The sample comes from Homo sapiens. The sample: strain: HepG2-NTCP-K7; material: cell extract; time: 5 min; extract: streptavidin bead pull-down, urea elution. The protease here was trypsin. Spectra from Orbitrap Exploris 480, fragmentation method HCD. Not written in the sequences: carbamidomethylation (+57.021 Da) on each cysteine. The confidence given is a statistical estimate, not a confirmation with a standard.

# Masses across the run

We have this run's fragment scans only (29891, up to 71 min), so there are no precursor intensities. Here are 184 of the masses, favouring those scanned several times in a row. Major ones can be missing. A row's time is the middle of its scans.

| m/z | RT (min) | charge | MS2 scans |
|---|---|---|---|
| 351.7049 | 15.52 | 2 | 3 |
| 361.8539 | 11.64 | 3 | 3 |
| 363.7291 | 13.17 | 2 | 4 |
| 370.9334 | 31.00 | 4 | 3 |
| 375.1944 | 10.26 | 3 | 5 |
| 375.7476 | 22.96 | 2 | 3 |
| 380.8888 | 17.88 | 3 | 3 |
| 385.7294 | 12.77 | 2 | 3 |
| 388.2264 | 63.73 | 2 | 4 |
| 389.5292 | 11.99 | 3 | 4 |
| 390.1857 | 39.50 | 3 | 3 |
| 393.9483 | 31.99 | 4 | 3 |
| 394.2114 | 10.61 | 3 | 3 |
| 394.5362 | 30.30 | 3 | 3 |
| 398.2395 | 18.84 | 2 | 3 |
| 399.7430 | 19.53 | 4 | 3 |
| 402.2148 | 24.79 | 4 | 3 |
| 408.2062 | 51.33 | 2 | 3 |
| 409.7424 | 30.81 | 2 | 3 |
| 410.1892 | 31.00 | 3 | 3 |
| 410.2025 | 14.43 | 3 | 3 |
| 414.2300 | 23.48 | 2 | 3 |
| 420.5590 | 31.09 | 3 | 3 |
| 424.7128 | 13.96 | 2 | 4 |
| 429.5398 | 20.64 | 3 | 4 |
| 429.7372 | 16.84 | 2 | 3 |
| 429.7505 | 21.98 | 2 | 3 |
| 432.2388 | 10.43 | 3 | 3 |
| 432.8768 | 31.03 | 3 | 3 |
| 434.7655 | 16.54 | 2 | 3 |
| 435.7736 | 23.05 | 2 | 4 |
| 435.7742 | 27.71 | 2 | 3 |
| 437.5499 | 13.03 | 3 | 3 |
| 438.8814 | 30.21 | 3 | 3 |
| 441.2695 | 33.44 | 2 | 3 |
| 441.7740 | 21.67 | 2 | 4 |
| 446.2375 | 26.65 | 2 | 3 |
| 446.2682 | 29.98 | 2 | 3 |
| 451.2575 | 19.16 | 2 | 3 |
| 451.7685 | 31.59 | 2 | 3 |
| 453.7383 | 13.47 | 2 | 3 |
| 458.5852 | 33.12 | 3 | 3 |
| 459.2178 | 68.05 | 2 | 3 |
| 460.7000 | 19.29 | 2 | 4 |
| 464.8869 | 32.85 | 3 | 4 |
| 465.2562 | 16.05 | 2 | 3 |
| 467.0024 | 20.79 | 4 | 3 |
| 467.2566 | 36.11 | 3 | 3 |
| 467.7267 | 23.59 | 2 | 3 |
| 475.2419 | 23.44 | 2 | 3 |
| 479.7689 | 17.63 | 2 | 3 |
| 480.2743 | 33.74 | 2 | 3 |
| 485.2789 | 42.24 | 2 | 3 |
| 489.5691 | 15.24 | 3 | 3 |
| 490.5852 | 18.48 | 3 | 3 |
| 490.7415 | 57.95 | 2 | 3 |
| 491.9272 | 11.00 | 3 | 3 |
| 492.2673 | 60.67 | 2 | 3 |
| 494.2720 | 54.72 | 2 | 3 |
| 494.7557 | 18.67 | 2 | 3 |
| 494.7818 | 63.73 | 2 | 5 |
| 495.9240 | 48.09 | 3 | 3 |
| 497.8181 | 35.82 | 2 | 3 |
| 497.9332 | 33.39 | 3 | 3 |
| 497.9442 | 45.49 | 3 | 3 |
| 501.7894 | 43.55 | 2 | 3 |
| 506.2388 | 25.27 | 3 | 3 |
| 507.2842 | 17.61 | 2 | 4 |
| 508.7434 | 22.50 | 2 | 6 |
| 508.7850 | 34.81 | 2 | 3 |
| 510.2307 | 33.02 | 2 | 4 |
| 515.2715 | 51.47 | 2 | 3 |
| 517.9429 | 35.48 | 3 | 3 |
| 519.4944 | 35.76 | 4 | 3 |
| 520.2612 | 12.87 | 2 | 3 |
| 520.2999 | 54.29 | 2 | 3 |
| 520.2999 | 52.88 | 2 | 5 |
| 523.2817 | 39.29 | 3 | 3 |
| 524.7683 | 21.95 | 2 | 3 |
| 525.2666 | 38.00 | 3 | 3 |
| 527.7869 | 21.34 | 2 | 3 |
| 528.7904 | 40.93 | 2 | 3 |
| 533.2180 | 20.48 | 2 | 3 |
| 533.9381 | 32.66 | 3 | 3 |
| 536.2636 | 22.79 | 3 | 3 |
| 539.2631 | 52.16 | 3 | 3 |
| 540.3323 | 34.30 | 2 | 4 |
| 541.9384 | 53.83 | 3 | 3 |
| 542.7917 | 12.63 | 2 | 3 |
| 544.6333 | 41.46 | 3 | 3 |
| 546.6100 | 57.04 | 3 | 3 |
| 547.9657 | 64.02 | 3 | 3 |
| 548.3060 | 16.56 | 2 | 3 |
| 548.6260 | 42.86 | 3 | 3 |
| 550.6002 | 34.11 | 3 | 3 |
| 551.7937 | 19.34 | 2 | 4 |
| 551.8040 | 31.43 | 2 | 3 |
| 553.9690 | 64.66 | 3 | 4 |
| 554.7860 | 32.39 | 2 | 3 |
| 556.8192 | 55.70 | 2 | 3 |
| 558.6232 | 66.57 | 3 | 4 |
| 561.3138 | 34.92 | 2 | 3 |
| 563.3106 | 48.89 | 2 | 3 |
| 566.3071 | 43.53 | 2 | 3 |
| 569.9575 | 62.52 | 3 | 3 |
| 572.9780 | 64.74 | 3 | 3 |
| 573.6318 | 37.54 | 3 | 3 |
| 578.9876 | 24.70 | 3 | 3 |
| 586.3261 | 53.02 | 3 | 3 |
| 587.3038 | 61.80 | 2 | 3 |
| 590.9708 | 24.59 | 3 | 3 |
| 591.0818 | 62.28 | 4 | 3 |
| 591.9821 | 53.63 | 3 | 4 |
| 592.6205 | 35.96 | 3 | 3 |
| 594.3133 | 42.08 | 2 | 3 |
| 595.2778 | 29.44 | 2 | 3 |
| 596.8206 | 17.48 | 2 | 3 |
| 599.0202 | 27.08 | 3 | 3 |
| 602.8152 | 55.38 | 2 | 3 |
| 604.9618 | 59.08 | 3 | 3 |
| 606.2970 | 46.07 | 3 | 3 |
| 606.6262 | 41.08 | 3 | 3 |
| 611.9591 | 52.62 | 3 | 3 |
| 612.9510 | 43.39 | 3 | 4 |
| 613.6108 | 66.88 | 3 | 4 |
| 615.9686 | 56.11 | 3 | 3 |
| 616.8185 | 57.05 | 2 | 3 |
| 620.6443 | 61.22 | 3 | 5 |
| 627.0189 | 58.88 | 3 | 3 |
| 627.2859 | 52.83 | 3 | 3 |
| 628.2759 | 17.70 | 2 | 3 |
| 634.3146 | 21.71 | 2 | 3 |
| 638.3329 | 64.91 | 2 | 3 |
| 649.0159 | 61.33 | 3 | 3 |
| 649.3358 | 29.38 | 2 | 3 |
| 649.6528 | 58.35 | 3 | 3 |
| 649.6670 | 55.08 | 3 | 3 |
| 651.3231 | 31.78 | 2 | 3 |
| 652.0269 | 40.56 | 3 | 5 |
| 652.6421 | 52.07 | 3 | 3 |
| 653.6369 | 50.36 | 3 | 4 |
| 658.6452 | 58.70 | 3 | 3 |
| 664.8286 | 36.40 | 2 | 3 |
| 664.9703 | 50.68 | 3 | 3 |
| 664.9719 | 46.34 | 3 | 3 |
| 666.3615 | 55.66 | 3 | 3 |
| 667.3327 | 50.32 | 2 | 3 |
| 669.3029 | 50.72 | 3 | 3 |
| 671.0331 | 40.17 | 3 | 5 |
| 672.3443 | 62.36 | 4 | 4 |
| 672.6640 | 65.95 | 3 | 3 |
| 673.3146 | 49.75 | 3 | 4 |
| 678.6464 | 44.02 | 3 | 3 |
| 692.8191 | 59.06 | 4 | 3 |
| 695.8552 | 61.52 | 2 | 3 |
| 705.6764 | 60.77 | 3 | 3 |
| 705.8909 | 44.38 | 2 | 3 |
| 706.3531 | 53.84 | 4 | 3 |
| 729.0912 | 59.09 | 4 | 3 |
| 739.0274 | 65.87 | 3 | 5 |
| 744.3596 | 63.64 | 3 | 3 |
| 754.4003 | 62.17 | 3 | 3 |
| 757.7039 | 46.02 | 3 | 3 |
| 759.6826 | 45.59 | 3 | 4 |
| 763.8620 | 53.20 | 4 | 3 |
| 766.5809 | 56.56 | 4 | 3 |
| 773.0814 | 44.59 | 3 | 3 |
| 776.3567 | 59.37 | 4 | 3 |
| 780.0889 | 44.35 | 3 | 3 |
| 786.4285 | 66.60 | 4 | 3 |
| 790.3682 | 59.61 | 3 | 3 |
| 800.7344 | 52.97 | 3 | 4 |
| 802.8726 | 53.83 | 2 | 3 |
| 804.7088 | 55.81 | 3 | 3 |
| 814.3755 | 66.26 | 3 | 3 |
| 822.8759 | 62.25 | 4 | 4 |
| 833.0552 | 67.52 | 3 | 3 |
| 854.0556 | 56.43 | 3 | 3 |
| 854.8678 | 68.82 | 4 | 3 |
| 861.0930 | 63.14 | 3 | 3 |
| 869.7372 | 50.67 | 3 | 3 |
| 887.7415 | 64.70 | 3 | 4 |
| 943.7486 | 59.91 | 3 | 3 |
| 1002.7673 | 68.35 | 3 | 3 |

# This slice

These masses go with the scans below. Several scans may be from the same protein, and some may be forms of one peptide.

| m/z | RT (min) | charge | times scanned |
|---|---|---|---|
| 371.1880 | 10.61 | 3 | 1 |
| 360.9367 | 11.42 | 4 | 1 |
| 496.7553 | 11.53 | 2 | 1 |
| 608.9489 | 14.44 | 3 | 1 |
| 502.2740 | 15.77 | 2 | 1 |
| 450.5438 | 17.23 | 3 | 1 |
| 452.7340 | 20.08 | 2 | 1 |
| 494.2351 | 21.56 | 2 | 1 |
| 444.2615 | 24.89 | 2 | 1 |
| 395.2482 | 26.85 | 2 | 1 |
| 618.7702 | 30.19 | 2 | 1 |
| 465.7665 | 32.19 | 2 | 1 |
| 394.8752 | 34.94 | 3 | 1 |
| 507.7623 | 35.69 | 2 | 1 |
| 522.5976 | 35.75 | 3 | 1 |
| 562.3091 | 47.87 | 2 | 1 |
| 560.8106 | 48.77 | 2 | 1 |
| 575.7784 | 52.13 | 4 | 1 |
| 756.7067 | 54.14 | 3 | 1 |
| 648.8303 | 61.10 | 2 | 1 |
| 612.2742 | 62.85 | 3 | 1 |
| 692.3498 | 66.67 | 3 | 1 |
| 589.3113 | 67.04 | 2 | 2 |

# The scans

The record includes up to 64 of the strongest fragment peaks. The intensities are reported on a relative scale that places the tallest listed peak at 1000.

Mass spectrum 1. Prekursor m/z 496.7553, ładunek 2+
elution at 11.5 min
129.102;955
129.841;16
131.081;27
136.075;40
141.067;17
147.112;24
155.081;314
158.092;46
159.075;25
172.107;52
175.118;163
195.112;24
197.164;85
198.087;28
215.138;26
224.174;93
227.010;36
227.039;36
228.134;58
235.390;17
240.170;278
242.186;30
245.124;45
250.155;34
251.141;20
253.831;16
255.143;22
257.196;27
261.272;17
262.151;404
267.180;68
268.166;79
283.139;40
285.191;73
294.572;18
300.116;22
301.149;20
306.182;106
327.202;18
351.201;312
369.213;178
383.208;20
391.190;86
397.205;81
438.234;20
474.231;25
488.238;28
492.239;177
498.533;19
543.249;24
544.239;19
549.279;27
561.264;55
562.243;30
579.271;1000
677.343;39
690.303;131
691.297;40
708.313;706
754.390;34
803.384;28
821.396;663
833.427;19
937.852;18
Labelled peaks:
158.092 → y1-NH3
172.107 → b1
175.118 → y1
245.124 → y2-NH3
257.196 → a2
262.151 → y2
267.180 → b2-H2O
268.166 → b2-NH3
285.191 → b2
391.190 → y3
397.205 → b3-NH3
474.231 → y4-H2O
488.238 → prec-NH3^2
492.239 → y4
561.264 → y5-H2O
562.243 → y5-NH3
579.271 → y5
690.303 → y6-H2O
708.313 → y6
803.384 → y7-H2O
821.396 → y7
Proposed sequence: [Carbamyl]-KLESTESR (85%); or anything else (15%)
Source protein: Prelamin-A/C (LMNA, P02545)

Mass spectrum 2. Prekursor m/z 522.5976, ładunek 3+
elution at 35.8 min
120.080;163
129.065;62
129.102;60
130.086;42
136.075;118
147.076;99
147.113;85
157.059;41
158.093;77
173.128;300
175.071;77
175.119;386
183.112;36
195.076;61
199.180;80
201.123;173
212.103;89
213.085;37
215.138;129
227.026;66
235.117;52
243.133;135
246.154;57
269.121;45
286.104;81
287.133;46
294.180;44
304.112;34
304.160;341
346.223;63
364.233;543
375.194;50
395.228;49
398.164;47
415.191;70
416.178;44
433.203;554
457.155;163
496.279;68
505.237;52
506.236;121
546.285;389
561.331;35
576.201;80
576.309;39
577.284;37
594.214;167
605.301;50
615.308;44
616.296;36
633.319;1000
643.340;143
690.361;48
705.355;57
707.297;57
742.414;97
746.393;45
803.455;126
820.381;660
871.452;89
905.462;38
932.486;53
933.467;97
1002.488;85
Labelled peaks:
158.093 → y1-NH3
173.128 → internal-IS-CO
175.119 → y1
183.112 → internal-IS-H2O
199.180 → a2
201.123 → internal-IS
213.085 → internal-PD
215.138 → internal-LE-CO
235.117 → internal-HP
243.133 → internal-LE
287.133 → y2-NH3
304.160 → y2
346.223 → b3-H2O
364.233 → b3
415.191 → y3-H2O
416.178 → y3-NH3
433.203 → y3
457.155 → internal-PDED
546.285 → y4
576.309 → b5
615.308 → y5-H2O
616.296 → y5-NH3
633.319 → y5
705.355 → b6
820.381 → b7
933.467 → b8
1002.488 → b9-H2O
Proposed sequence: LIHPDEDISLEER (99%)
Source protein: BUB3-interacting and GLEBS motif-containing protein ZNF207 (ZNF207, O43670)

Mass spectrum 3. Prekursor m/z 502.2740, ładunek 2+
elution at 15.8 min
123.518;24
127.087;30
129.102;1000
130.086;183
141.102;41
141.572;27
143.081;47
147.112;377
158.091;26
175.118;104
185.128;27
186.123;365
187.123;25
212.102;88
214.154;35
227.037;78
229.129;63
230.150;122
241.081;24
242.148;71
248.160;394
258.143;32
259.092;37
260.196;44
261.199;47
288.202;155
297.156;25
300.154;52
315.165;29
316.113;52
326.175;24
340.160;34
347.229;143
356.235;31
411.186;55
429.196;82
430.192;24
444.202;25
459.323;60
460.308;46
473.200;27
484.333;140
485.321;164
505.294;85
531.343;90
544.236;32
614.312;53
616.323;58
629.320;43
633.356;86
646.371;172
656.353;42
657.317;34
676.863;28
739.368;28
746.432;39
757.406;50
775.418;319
Labelled peaks:
129.102 → y1-H2O
130.086 → y1-NH3
147.112 → y1
212.102 → b2-NH3
229.129 → b2
230.150 → y2-H2O
248.160 → y2
300.154 → internal-DAL
316.113 → internal-EDA
340.160 → b3-H2O
347.229 → y3
429.196 → internal-EDAL
460.308 → y4
473.200 → b4
531.343 → y5
544.236 → b5
629.320 → a6
646.371 → y6
657.317 → b6
739.368 → b7-NH3
757.406 → y7-H2O
775.418 → y7
Proposed sequence: [Carbamyl]-GKEDALVTK (85%); or anything else (15%)
Source protein: rRNA 2'-O-methyltransferase fibrillarin (FBL, P22087)

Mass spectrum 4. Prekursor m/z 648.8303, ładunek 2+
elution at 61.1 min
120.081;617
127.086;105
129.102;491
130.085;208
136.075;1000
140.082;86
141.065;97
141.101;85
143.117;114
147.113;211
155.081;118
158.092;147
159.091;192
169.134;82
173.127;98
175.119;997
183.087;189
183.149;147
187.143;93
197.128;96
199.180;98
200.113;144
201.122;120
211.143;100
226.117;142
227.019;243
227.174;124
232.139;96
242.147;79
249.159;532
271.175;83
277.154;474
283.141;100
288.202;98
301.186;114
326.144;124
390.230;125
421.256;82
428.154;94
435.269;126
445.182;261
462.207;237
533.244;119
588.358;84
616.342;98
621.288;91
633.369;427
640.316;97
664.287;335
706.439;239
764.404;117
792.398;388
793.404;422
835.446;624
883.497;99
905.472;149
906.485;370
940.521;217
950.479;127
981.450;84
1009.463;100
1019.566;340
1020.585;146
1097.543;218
Labelled peaks:
120.081 → F immonium
158.092 → y1-NH3
175.119 → y1
200.113 → b1
271.175 → y2-NH3
288.202 → y2
445.182 → b3-NH3
462.207 → b3
533.244 → b4
616.342 → y5-NH3
633.369 → y5
640.316 → prec-NH3^2
664.287 → b5
764.404 → y6
835.446 → y7
950.479 → y8
1009.463 → b8
1097.543 → y9
Proposed sequence: [Carbamyl]-RFDAMPFTLR (90%)
Source protein: Proliferation-associated protein 2G4 (PA2G4, Q9UQ80)

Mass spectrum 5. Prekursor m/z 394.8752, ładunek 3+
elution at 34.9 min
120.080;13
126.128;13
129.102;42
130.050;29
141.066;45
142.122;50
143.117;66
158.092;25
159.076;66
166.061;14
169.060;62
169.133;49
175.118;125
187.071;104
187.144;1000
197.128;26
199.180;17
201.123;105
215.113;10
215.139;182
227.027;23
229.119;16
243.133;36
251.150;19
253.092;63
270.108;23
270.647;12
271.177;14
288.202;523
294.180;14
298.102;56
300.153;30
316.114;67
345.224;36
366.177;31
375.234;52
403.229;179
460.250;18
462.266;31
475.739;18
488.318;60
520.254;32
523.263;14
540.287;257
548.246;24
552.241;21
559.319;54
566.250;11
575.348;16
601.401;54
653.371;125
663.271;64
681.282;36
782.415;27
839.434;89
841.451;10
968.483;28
Labelled peaks:
158.092 → y1-NH3
159.076 → internal-EG-CO
169.060 → internal-EG-H2O
175.118 → y1
187.071 → internal-EG
187.144 → a2
197.128 → b2-H2O
201.123 → internal-DL-CO
215.139 → b2
229.119 → internal-DL
243.133 → internal-LE
251.150 → internal-LH
253.092 → internal-HD
270.647 → y4^2
271.177 → y2-NH3
288.202 → y2
298.102 → internal-EGE-H2O
300.153 → internal-LEG
316.114 → internal-EGE
366.177 → internal-LHD
403.229 → y3
475.739 → y8-H2O^2
523.263 → y4-NH3
540.287 → y4
653.371 → y5
782.415 → y6
839.434 → y7
968.483 → y8
Proposed sequence: TLEGELHDLR (99%)
Source protein: Prelamin-A/C (LMNA, P02545)

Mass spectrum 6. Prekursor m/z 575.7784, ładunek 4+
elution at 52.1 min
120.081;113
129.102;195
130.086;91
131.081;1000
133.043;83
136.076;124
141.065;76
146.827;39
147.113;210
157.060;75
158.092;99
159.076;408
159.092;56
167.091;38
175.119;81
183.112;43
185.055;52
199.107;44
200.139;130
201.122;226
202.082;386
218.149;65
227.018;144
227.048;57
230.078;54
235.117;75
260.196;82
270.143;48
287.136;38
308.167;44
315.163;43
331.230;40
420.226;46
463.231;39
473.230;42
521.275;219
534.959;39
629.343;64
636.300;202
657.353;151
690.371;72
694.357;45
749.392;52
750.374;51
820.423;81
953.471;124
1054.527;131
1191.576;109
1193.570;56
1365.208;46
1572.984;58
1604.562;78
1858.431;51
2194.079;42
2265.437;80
Labelled peaks:
120.081 → F immonium
129.102 → y1-H2O
130.086 → y1-NH3
131.081 → a2
133.043 → C(cam) immonium
141.065 → b2-H2O
147.113 → y1
159.076 → b2
202.082 → internal-SN
260.196 → y2
315.163 → internal-SNI
420.226 → y3
473.230 → b5
521.275 → y4
636.300 → y5
749.392 → y6
953.471 → y8
1054.527 → y9
1191.576 → y10
Proposed sequence: SASNIDDVLGHHTGFLDTCLK (99%)
Source protein: Gamma-tubulin complex component 2 (TUBGCP2, Q9BSJ2)

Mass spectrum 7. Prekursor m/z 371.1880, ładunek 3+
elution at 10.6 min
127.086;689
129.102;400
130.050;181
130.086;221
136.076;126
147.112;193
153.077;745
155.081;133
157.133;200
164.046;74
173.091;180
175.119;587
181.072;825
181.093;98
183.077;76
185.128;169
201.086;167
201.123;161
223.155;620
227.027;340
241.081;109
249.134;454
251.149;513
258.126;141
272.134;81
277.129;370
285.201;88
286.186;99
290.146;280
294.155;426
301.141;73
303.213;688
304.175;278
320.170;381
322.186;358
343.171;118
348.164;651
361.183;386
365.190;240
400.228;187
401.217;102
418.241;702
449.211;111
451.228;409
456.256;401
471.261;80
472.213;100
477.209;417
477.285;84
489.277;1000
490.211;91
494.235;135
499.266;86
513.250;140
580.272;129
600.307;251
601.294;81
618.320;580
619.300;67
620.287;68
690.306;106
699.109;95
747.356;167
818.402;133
Labelled peaks:
129.102 → y1-H2O
130.086 → y1-NH3
147.112 → y1
157.133 → a2
185.128 → b2
285.201 → y2-H2O
286.186 → y2-NH3
303.213 → y2
304.175 → b3-H2O
322.186 → b3
343.171 → internal-ADR
400.228 → y3-H2O
401.217 → y3-NH3
418.241 → y3
472.213 → internal-EADR
489.277 → y4
494.235 → b5
600.307 → y5-H2O
601.294 → y5-NH3
618.320 → y5
Proposed sequence: ALHDGEADRK (55%); or ALHDEGADRK (15%); or anything else (30%)
Two adjacent residues could be the other way round.

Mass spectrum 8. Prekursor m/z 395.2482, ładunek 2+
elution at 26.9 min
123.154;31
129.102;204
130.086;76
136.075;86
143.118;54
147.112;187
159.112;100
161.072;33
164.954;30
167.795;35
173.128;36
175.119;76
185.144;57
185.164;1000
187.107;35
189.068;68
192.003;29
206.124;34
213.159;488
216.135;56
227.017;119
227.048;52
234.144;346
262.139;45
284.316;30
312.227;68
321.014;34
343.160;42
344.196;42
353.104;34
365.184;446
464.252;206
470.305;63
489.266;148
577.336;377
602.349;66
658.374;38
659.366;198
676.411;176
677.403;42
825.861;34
Labelled peaks:
129.102 → y1-H2O
130.086 → y1-NH3
147.112 → y1
185.164 → a2
213.159 → b2
216.135 → y2-H2O
234.144 → y2
312.227 → internal-VIV
365.184 → y3
464.252 → y4
577.336 → y5
676.411 → y6
Proposed sequence: IVIVMSK (45%); or LVLVMSK (45%)
The sequence fits with Ile and with Leu.
Source protein: E3 SUMO-protein ligase CBX4 (CBX4, O00257) (or a close relative)

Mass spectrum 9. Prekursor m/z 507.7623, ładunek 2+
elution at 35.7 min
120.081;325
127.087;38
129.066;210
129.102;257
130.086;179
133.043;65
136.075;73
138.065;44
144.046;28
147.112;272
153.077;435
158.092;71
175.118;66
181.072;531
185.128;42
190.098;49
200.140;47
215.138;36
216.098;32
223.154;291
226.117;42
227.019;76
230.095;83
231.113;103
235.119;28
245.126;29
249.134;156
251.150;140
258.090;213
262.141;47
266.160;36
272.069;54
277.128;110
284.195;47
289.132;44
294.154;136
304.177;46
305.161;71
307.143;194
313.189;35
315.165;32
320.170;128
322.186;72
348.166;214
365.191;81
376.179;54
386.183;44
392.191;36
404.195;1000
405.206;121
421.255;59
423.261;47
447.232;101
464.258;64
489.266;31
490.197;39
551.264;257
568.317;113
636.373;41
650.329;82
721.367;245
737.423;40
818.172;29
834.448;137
Labelled peaks:
120.081 → F immonium
129.102 → y1-H2O
130.086 → y1-NH3
133.043 → C(cam) immonium
147.112 → y1
153.077 → a1
181.072 → b1
185.128 → internal-IA
230.095 → internal-PC-CO
245.126 → internal-FP
258.090 → internal-PC
266.160 → a2
284.195 → internal-IAV
289.132 → y2-H2O
294.154 → b2
307.143 → y2
365.191 → b3
386.183 → y3-H2O
404.195 → y3
464.258 → b4
551.264 → y4
650.329 → y5
721.367 → y6
834.448 → y7
Proposed sequence: [Carbamyl]-HIAVFPCK (90%)
Source protein: Eukaryotic translation initiation factor 5B (EIF5B, O60841)

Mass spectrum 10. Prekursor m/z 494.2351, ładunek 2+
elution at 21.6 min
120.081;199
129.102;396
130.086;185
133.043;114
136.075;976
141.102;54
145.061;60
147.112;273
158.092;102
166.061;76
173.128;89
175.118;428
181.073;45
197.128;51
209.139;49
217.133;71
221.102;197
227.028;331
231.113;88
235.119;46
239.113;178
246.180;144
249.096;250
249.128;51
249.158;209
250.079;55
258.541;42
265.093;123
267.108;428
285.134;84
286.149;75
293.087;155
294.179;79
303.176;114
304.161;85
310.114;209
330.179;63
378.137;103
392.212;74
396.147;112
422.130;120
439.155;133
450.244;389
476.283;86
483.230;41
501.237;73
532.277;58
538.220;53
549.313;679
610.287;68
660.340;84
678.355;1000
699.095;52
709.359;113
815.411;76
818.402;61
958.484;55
Labelled peaks:
120.081 → F immonium
145.061 → a1
158.092 → y1-NH3
175.118 → y1
286.149 → y2-NH3
303.176 → y2
310.114 → b2
439.155 → b3
450.244 → y3
538.220 → b4
549.313 → y4
660.340 → y5-H2O
678.355 → y5
815.411 → y6
Proposed sequence: [Carbamyl]-EHEVFQR (90%)
Source protein: DnaJ homolog subfamily A member 2 (DNAJA2, O60884)

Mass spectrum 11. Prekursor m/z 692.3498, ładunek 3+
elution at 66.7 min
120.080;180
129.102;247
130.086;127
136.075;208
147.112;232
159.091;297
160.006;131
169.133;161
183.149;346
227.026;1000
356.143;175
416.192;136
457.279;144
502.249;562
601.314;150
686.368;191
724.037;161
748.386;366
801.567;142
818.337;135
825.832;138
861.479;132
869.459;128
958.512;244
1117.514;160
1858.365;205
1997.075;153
Labelled peaks:
120.080 → F immonium
129.102 → y1-H2O
130.086 → y1-NH3
147.112 → y1
159.091 → W immonium
356.143 → internal-PEE
457.279 → internal-PIFV
502.249 → y4
601.314 → y5
686.368 → b6
748.386 → y6
861.479 → y7
958.512 → y8
1117.514 → b9
Proposed sequence: KLSEIDWMNPIFVPEEK (90%)
Source protein: Diacylglycerol kinase kappa (DGKK, Q5KSL6)

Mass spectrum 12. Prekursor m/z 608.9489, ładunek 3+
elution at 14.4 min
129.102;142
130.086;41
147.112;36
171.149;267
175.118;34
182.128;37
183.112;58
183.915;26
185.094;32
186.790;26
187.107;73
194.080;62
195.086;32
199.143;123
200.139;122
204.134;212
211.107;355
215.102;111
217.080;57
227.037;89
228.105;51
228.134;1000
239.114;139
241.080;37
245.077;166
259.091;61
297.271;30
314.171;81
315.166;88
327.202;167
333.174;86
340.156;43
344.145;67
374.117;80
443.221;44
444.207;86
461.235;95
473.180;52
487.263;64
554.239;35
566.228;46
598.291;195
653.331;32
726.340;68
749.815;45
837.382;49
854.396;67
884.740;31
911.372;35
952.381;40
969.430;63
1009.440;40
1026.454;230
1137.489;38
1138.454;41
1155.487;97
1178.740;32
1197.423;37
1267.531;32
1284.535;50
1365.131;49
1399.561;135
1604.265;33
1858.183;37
Labelled peaks:
129.102 → y1-H2O
130.086 → y1-NH3
147.112 → y1
171.149 → internal-VV-CO
187.107 → y2-NH3
199.143 → internal-VV
200.139 → a2
204.134 → y2
211.107 → b2-NH3
215.102 → internal-VD
217.080 → internal-DE-CO
228.134 → b2
241.080 → internal-EE-H2O
245.077 → internal-DE
259.091 → internal-EE
314.171 → internal-VVD
315.166 → y3-H2O
327.202 → b3
333.174 → y3
344.145 → internal-VDE
374.117 → internal-DEE
443.221 → y4-H2O
444.207 → y4-NH3
461.235 → y4
473.180 → internal-VDEE
598.291 → y5
726.340 → y6
749.815 → y13^2
837.382 → y7-NH3
854.396 → y7
969.430 → y8
1009.440 → y9-NH3
1026.454 → y9
1137.489 → y10-H2O
1138.454 → y10-NH3
1155.487 → y10
1267.531 → y11-NH3
1284.535 → y11
1399.561 → y12
Proposed sequence: VQVVDEEGDQQHQEGK (99%)
Source protein: Transcription factor Sp3 (SP3, Q02447)

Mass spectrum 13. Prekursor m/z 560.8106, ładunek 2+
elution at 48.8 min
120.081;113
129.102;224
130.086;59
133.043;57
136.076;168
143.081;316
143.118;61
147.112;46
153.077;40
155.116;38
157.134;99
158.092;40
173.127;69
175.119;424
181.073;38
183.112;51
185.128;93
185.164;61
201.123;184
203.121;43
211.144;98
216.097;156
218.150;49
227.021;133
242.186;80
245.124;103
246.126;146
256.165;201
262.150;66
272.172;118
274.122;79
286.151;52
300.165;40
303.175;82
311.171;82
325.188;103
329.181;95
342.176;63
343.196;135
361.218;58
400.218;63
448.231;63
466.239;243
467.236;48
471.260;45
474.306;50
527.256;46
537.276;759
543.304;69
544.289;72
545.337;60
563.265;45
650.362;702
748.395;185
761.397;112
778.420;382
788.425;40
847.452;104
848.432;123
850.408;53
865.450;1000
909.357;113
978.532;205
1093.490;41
Labelled peaks:
136.076 → Y immonium
143.081 → b2
157.134 → internal-AL-CO
158.092 → y1-NH3
173.127 → internal-LS-CO
175.119 → y1
183.112 → internal-LS-H2O
185.128 → internal-AL
201.123 → internal-LS
216.097 → internal-SQ
256.165 → b3
286.151 → y2-NH3
303.175 → y2
311.171 → internal-LSQ-H2O
325.188 → b4-H2O
329.181 → internal-LSQ
343.196 → b4
400.218 → internal-ALSQ
448.231 → y3-H2O
466.239 → y3
471.260 → b5
537.276 → y4
650.362 → y5
761.397 → y6-NH3
778.420 → y6
848.432 → y7-NH3
865.450 → y7
978.532 → y8
Proposed sequence: AALSQIAYQR (99%)
Source protein: Isoform 3 of Caldesmon (CALD1, Q05682-3)

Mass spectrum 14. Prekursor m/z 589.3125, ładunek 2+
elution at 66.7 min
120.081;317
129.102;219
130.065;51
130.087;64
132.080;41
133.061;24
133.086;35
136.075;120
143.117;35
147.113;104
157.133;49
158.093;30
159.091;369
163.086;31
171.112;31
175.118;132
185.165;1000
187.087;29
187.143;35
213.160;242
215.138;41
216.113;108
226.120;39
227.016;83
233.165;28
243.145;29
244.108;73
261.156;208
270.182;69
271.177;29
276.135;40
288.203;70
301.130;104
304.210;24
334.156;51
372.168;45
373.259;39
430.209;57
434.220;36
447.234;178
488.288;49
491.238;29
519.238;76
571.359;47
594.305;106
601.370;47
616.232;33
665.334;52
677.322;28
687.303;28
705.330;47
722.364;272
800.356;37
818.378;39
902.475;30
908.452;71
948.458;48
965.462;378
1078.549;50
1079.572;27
Labelled peaks:
120.081 → F immonium
129.102 → y1-H2O
130.087 → y1-NH3
143.117 → internal-LG-CO
147.113 → y1
159.091 → W immonium
171.112 → internal-LG
185.165 → a2
213.160 → b2
216.113 → internal-GW-CO
243.145 → y2-H2O
244.108 → internal-GW
261.156 → y2
270.182 → b3
276.135 → internal-GAF
301.130 → internal-WN
334.156 → internal-FW
372.168 → internal-GWGA
430.209 → y3-NH3
447.234 → y3
519.238 → internal-AFWN
594.305 → y4
665.334 → y5
705.330 → y6-NH3
722.364 → y6
908.452 → y7
965.462 → y8
1078.549 → y9
Proposed sequence: VLGWGAFWNK (99%)
Source protein: Diacylglycerol kinase kappa (DGKK, Q5KSL6)

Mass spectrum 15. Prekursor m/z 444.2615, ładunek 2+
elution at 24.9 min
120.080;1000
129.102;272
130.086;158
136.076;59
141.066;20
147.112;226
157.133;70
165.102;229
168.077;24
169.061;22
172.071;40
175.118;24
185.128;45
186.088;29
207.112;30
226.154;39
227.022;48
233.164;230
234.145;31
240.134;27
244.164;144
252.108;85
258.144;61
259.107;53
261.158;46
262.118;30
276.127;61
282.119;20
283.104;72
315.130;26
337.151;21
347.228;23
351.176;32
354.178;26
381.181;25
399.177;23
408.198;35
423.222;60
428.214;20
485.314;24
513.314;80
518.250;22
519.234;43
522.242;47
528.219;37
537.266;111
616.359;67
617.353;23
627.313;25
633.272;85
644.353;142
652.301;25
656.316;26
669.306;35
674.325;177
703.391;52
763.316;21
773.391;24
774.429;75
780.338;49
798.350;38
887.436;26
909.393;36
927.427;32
Labelled peaks:
129.102 → y1-H2O
130.086 → y1-NH3
147.112 → y1
157.133 → a2
185.128 → b2
234.145 → y2
347.228 → y3
428.214 → b4
703.391 → y6
774.429 → y7
Proposed sequence: LAENLISK (90%)
Source protein: Diacylglycerol kinase kappa (DGKK, Q5KSL6)
Likely co-fragmented peptide: IFQGNVHNFEK (3+, m/z 444.89): b2 261.158, y3 423.222, y4 537.266, y5 674.325, y6 773.391, y7 887.436

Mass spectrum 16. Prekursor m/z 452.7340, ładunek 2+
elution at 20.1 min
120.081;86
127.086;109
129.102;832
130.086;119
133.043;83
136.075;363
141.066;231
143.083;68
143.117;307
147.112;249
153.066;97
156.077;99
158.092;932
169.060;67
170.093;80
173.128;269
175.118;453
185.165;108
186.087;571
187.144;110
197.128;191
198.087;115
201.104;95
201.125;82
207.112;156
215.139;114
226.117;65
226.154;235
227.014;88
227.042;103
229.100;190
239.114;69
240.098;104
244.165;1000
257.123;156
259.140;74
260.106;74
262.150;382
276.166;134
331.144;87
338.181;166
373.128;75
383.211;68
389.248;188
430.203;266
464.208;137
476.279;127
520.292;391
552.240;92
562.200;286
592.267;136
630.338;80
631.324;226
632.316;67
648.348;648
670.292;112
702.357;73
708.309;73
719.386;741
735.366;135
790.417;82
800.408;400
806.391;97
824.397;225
Labelled peaks:
158.092 → a2
169.060 → b2-NH3
175.118 → y1
186.087 → b2
239.114 → b3-H2O
240.098 → b3-NH3
257.123 → b3
259.140 → y2-NH3
276.166 → y2
331.144 → internal-AQM
389.248 → y3
520.292 → y4
630.338 → y5-H2O
631.324 → y5-NH3
648.348 → y5
702.357 → y6-NH3
719.386 → y6
790.417 → y7
Proposed sequence: NAAQMLTR (90%)
Source protein: Diacylglycerol kinase kappa (DGKK, Q5KSL6)

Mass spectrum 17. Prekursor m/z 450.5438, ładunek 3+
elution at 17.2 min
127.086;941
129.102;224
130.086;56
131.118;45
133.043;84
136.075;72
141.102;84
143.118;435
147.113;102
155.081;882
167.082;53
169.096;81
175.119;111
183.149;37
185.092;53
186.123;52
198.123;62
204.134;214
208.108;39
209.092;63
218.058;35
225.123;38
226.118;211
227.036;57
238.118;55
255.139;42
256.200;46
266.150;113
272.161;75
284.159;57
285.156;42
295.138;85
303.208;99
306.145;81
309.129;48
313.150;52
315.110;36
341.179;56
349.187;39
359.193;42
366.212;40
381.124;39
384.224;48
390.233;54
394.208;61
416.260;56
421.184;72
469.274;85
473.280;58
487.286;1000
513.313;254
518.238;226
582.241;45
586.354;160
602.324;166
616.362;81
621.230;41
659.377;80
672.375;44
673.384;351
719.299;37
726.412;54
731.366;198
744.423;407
Labelled peaks:
129.102 → y1-H2O
130.086 → y1-NH3
133.043 → C(cam) immonium
147.113 → y1
186.123 → y2-H2O
204.134 → y2
309.129 → b2
421.184 → y4
518.238 → y5
582.241 → b4
719.299 → b5
Proposed sequence: [Carbamyl]-QHICHIPGCGK (25%); or anything else (75%)
Source protein: Transcription factor Sp3 (SP3, Q02447), if the peptide is right

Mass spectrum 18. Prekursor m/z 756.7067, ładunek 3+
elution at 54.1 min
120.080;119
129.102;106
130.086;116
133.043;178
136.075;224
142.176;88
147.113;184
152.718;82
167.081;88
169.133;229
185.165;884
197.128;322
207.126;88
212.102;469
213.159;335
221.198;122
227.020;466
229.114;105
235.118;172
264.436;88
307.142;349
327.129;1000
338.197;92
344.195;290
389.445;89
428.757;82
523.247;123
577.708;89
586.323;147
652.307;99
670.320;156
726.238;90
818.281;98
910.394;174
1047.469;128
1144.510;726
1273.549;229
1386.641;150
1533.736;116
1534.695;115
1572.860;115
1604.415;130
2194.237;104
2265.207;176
Labelled peaks:
120.080 → F immonium
129.102 → y1-H2O
130.086 → y1-NH3
133.043 → C(cam) immonium
147.113 → y1
185.165 → a2
213.159 → b2
307.142 → y2
327.129 → internal-PND
344.195 → internal-PVF
523.247 → internal-PNDPV
586.323 → internal-PVFLE
652.307 → y5
670.320 → internal-PNDPVF
910.394 → y7
1047.469 → y8
1144.510 → y9
1273.549 → y10
1386.641 → y11
Proposed sequence: VLPNDPVFLEPHEEMTLCK (99%)
Source protein: Cyclin-H (CCNH, P51946)

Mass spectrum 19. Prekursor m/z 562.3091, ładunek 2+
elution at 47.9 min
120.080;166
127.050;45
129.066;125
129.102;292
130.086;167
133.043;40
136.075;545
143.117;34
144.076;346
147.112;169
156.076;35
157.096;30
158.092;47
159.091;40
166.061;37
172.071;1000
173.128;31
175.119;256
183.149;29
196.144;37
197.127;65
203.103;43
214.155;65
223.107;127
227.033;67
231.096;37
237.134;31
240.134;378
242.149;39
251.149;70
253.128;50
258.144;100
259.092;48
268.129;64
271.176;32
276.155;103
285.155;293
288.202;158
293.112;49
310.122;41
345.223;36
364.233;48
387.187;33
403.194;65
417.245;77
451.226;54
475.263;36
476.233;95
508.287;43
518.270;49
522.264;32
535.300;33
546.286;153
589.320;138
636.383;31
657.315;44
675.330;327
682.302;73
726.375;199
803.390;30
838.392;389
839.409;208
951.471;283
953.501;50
Labelled peaks:
129.102 → y1-H2O
130.086 → y1-NH3
144.076 → a1
147.112 → y1
172.071 → b1
258.144 → y2-H2O
268.129 → b2-NH3
276.155 → y2
285.155 → b2
364.233 → internal-LLH
387.187 → y3-H2O
451.226 → internal-HLAE
476.233 → y4
518.270 → b4-NH3
535.300 → b4
589.320 → y5
726.375 → y6
Proposed sequence: [Carbamyl]-QLLHLAEEK (75%); or anything else (25%)
Source protein: Vigilin (HDLBP, Q00341), if the peptide is right

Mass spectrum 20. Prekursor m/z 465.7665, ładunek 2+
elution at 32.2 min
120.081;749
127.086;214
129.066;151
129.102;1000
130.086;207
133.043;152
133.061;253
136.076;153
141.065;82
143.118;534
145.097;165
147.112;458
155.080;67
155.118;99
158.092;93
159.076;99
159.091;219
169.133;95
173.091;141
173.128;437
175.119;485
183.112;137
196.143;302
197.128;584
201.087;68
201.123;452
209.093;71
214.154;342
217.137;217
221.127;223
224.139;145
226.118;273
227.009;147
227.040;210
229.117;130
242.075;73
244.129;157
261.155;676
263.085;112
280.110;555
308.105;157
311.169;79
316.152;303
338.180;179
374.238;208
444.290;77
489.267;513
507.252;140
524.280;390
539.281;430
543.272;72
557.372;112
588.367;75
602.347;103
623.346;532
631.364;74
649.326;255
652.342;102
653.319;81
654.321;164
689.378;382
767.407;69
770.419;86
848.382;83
Labelled peaks:
129.102 → y1-H2O
130.086 → y1-NH3
147.112 → y1
214.154 → a2
224.139 → b2-H2O
244.129 → y2-NH3
261.155 → y2
311.169 → b3-H2O
374.238 → y3
489.267 → y4
539.281 → b5-H2O
602.347 → y5
689.378 → y6
Proposed sequence: QLSLDINK (99%)
Source protein: Bromodomain-containing protein 4 (BRD4, O60885) (or a close relative)

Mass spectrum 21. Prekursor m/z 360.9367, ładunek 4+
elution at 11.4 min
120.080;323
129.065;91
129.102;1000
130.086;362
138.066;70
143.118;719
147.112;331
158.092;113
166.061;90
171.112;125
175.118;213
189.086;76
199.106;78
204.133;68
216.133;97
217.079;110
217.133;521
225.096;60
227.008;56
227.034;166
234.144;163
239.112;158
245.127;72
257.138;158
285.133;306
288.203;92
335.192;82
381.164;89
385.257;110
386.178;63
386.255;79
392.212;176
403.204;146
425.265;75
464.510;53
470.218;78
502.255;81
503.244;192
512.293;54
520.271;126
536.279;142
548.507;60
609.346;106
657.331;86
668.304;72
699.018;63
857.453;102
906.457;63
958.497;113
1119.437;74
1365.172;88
Labelled peaks:
120.080 → F immonium
129.102 → y1-H2O
130.086 → y1-NH3
147.112 → y1
171.112 → a2
199.106 → b2
216.133 → y2-H2O
234.144 → y2
335.192 → y3
392.212 → y4
403.204 → b11^3
502.255 → y5-H2O
503.244 → y5-NH3
520.271 → y5
657.331 → y6
857.453 → y8
958.497 → y9
Proposed sequence: TPFHTSLHQGTSK (99%)
Source protein: Dematin (DMTN, Q08495)

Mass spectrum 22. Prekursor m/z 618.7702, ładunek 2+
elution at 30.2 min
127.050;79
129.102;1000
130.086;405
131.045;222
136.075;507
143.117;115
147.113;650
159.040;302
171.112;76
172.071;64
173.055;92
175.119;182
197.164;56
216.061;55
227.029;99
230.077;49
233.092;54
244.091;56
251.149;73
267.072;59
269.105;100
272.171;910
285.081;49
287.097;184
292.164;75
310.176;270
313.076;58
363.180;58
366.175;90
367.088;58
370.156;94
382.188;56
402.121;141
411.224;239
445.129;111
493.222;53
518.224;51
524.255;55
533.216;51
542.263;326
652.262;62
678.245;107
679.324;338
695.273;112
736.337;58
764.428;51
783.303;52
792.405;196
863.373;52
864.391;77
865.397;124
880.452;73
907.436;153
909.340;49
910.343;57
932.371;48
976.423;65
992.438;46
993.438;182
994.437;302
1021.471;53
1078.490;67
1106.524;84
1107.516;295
Labelled peaks:
129.102 → y1-H2O
130.086 → y1-NH3
131.045 → a1
136.075 → Y immonium
147.113 → y1
159.040 → b1
172.071 → internal-GN
216.061 → b2
230.077 → internal-ND
251.149 → internal-LH
269.105 → internal-HM
287.097 → internal-GND
292.164 → y2-H2O
310.176 → y2
313.076 → b3-NH3
366.175 → internal-DLH
370.156 → internal-HMT
382.188 → internal-LHM
411.224 → y3
445.129 → b4
524.255 → y4-H2O
533.216 → internal-HMTY
542.263 → y4
678.245 → b6-NH3
679.324 → y5
695.273 → b6
792.405 → y6
907.436 → y7
909.340 → b8-H2O
910.343 → b8-NH3
1021.471 → y8
1078.490 → y9
Proposed sequence: [Carbamyl]-DGNDLHMTYK (90%)
Source protein: DnaJ homolog subfamily A member 2 (DNAJA2, O60884)

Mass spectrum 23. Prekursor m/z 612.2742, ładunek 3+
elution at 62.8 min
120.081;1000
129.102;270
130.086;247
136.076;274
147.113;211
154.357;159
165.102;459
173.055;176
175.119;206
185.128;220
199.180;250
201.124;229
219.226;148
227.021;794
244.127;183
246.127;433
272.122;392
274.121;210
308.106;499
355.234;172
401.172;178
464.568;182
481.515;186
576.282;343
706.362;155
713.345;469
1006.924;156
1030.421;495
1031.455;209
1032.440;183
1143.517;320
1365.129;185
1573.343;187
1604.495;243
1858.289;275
Labelled peaks:
120.081 → F immonium
173.055 → b2
175.119 → y1
244.127 → a3
272.122 → b3
401.172 → b4-H2O
576.282 → y5
713.345 → y6
1030.421 → y9
1143.517 → y10
Proposed sequence: DGVFCLLSDDHGASWR (90%)
Source protein: Sialidase-1 (NEU1, Q99519)

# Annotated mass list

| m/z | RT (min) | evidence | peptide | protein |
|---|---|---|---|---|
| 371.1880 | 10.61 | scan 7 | ALHDGEADRK (uncertain) | - |
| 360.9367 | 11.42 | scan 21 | TPFHTSLHQGTSK | DMTN |
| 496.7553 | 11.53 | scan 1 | [Carbamyl]-KLESTESR | LMNA |
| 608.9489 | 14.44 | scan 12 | VQVVDEEGDQQHQEGK | SP3 |
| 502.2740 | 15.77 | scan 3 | [Carbamyl]-GKEDALVTK | FBL |
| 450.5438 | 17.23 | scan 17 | [Carbamyl]-QHICHIPGCGK (only a guess) | SP3, if the peptide is right |
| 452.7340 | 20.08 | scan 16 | NAAQMLTR | DGKK |
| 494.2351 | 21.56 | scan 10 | [Carbamyl]-EHEVFQR | DNAJA2 |
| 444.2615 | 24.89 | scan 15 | LAENLISK | DGKK |
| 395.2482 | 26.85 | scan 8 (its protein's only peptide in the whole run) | IVIVMSK (I or L uncertain) | CBX4 (or a close relative) (rests on one peptide) |
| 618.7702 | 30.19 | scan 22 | [Carbamyl]-DGNDLHMTYK | DNAJA2 |
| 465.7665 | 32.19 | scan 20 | QLSLDINK | BRD4 (or a close relative) |
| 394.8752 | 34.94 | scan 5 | TLEGELHDLR | LMNA |
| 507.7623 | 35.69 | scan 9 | [Carbamyl]-HIAVFPCK | EIF5B |
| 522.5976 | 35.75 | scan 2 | LIHPDEDISLEER | ZNF207 |
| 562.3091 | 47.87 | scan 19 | [Carbamyl]-QLLHLAEEK (uncertain) | HDLBP, if the peptide is right |
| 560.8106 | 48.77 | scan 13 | AALSQIAYQR | CALD1 |
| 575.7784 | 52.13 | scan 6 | SASNIDDVLGHHTGFLDTCLK | TUBGCP2 |
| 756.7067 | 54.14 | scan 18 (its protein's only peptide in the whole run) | VLPNDPVFLEPHEEMTLCK | CCNH (rests on one peptide) |
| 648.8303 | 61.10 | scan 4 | [Carbamyl]-RFDAMPFTLR | PA2G4 |
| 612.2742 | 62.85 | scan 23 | DGVFCLLSDDHGASWR | NEU1 |
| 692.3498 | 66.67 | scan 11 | KLSEIDWMNPIFVPEEK | DGKK |
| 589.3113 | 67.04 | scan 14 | VLGWGAFWNK | DGKK |

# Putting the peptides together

- Scans 1 and 5: 2 peptides of Prelamin-A/C (LMNA, P02545). These scans cover residues 157-166 and 420-427 of its 664 residues.
- Scans 10 and 22: 2 peptides of DnaJ homolog subfamily A member 2 (DNAJA2, O60884). These scans cover residues 256-272 of its 412 residues.
- Scans 11, 14, 15 and 16: 4 peptides of Diacylglycerol kinase kappa (DGKK, Q5KSL6). These scans cover residues 585-594, 1028-1035, 1084-1091 and 1190-1206 of its 1271 residues.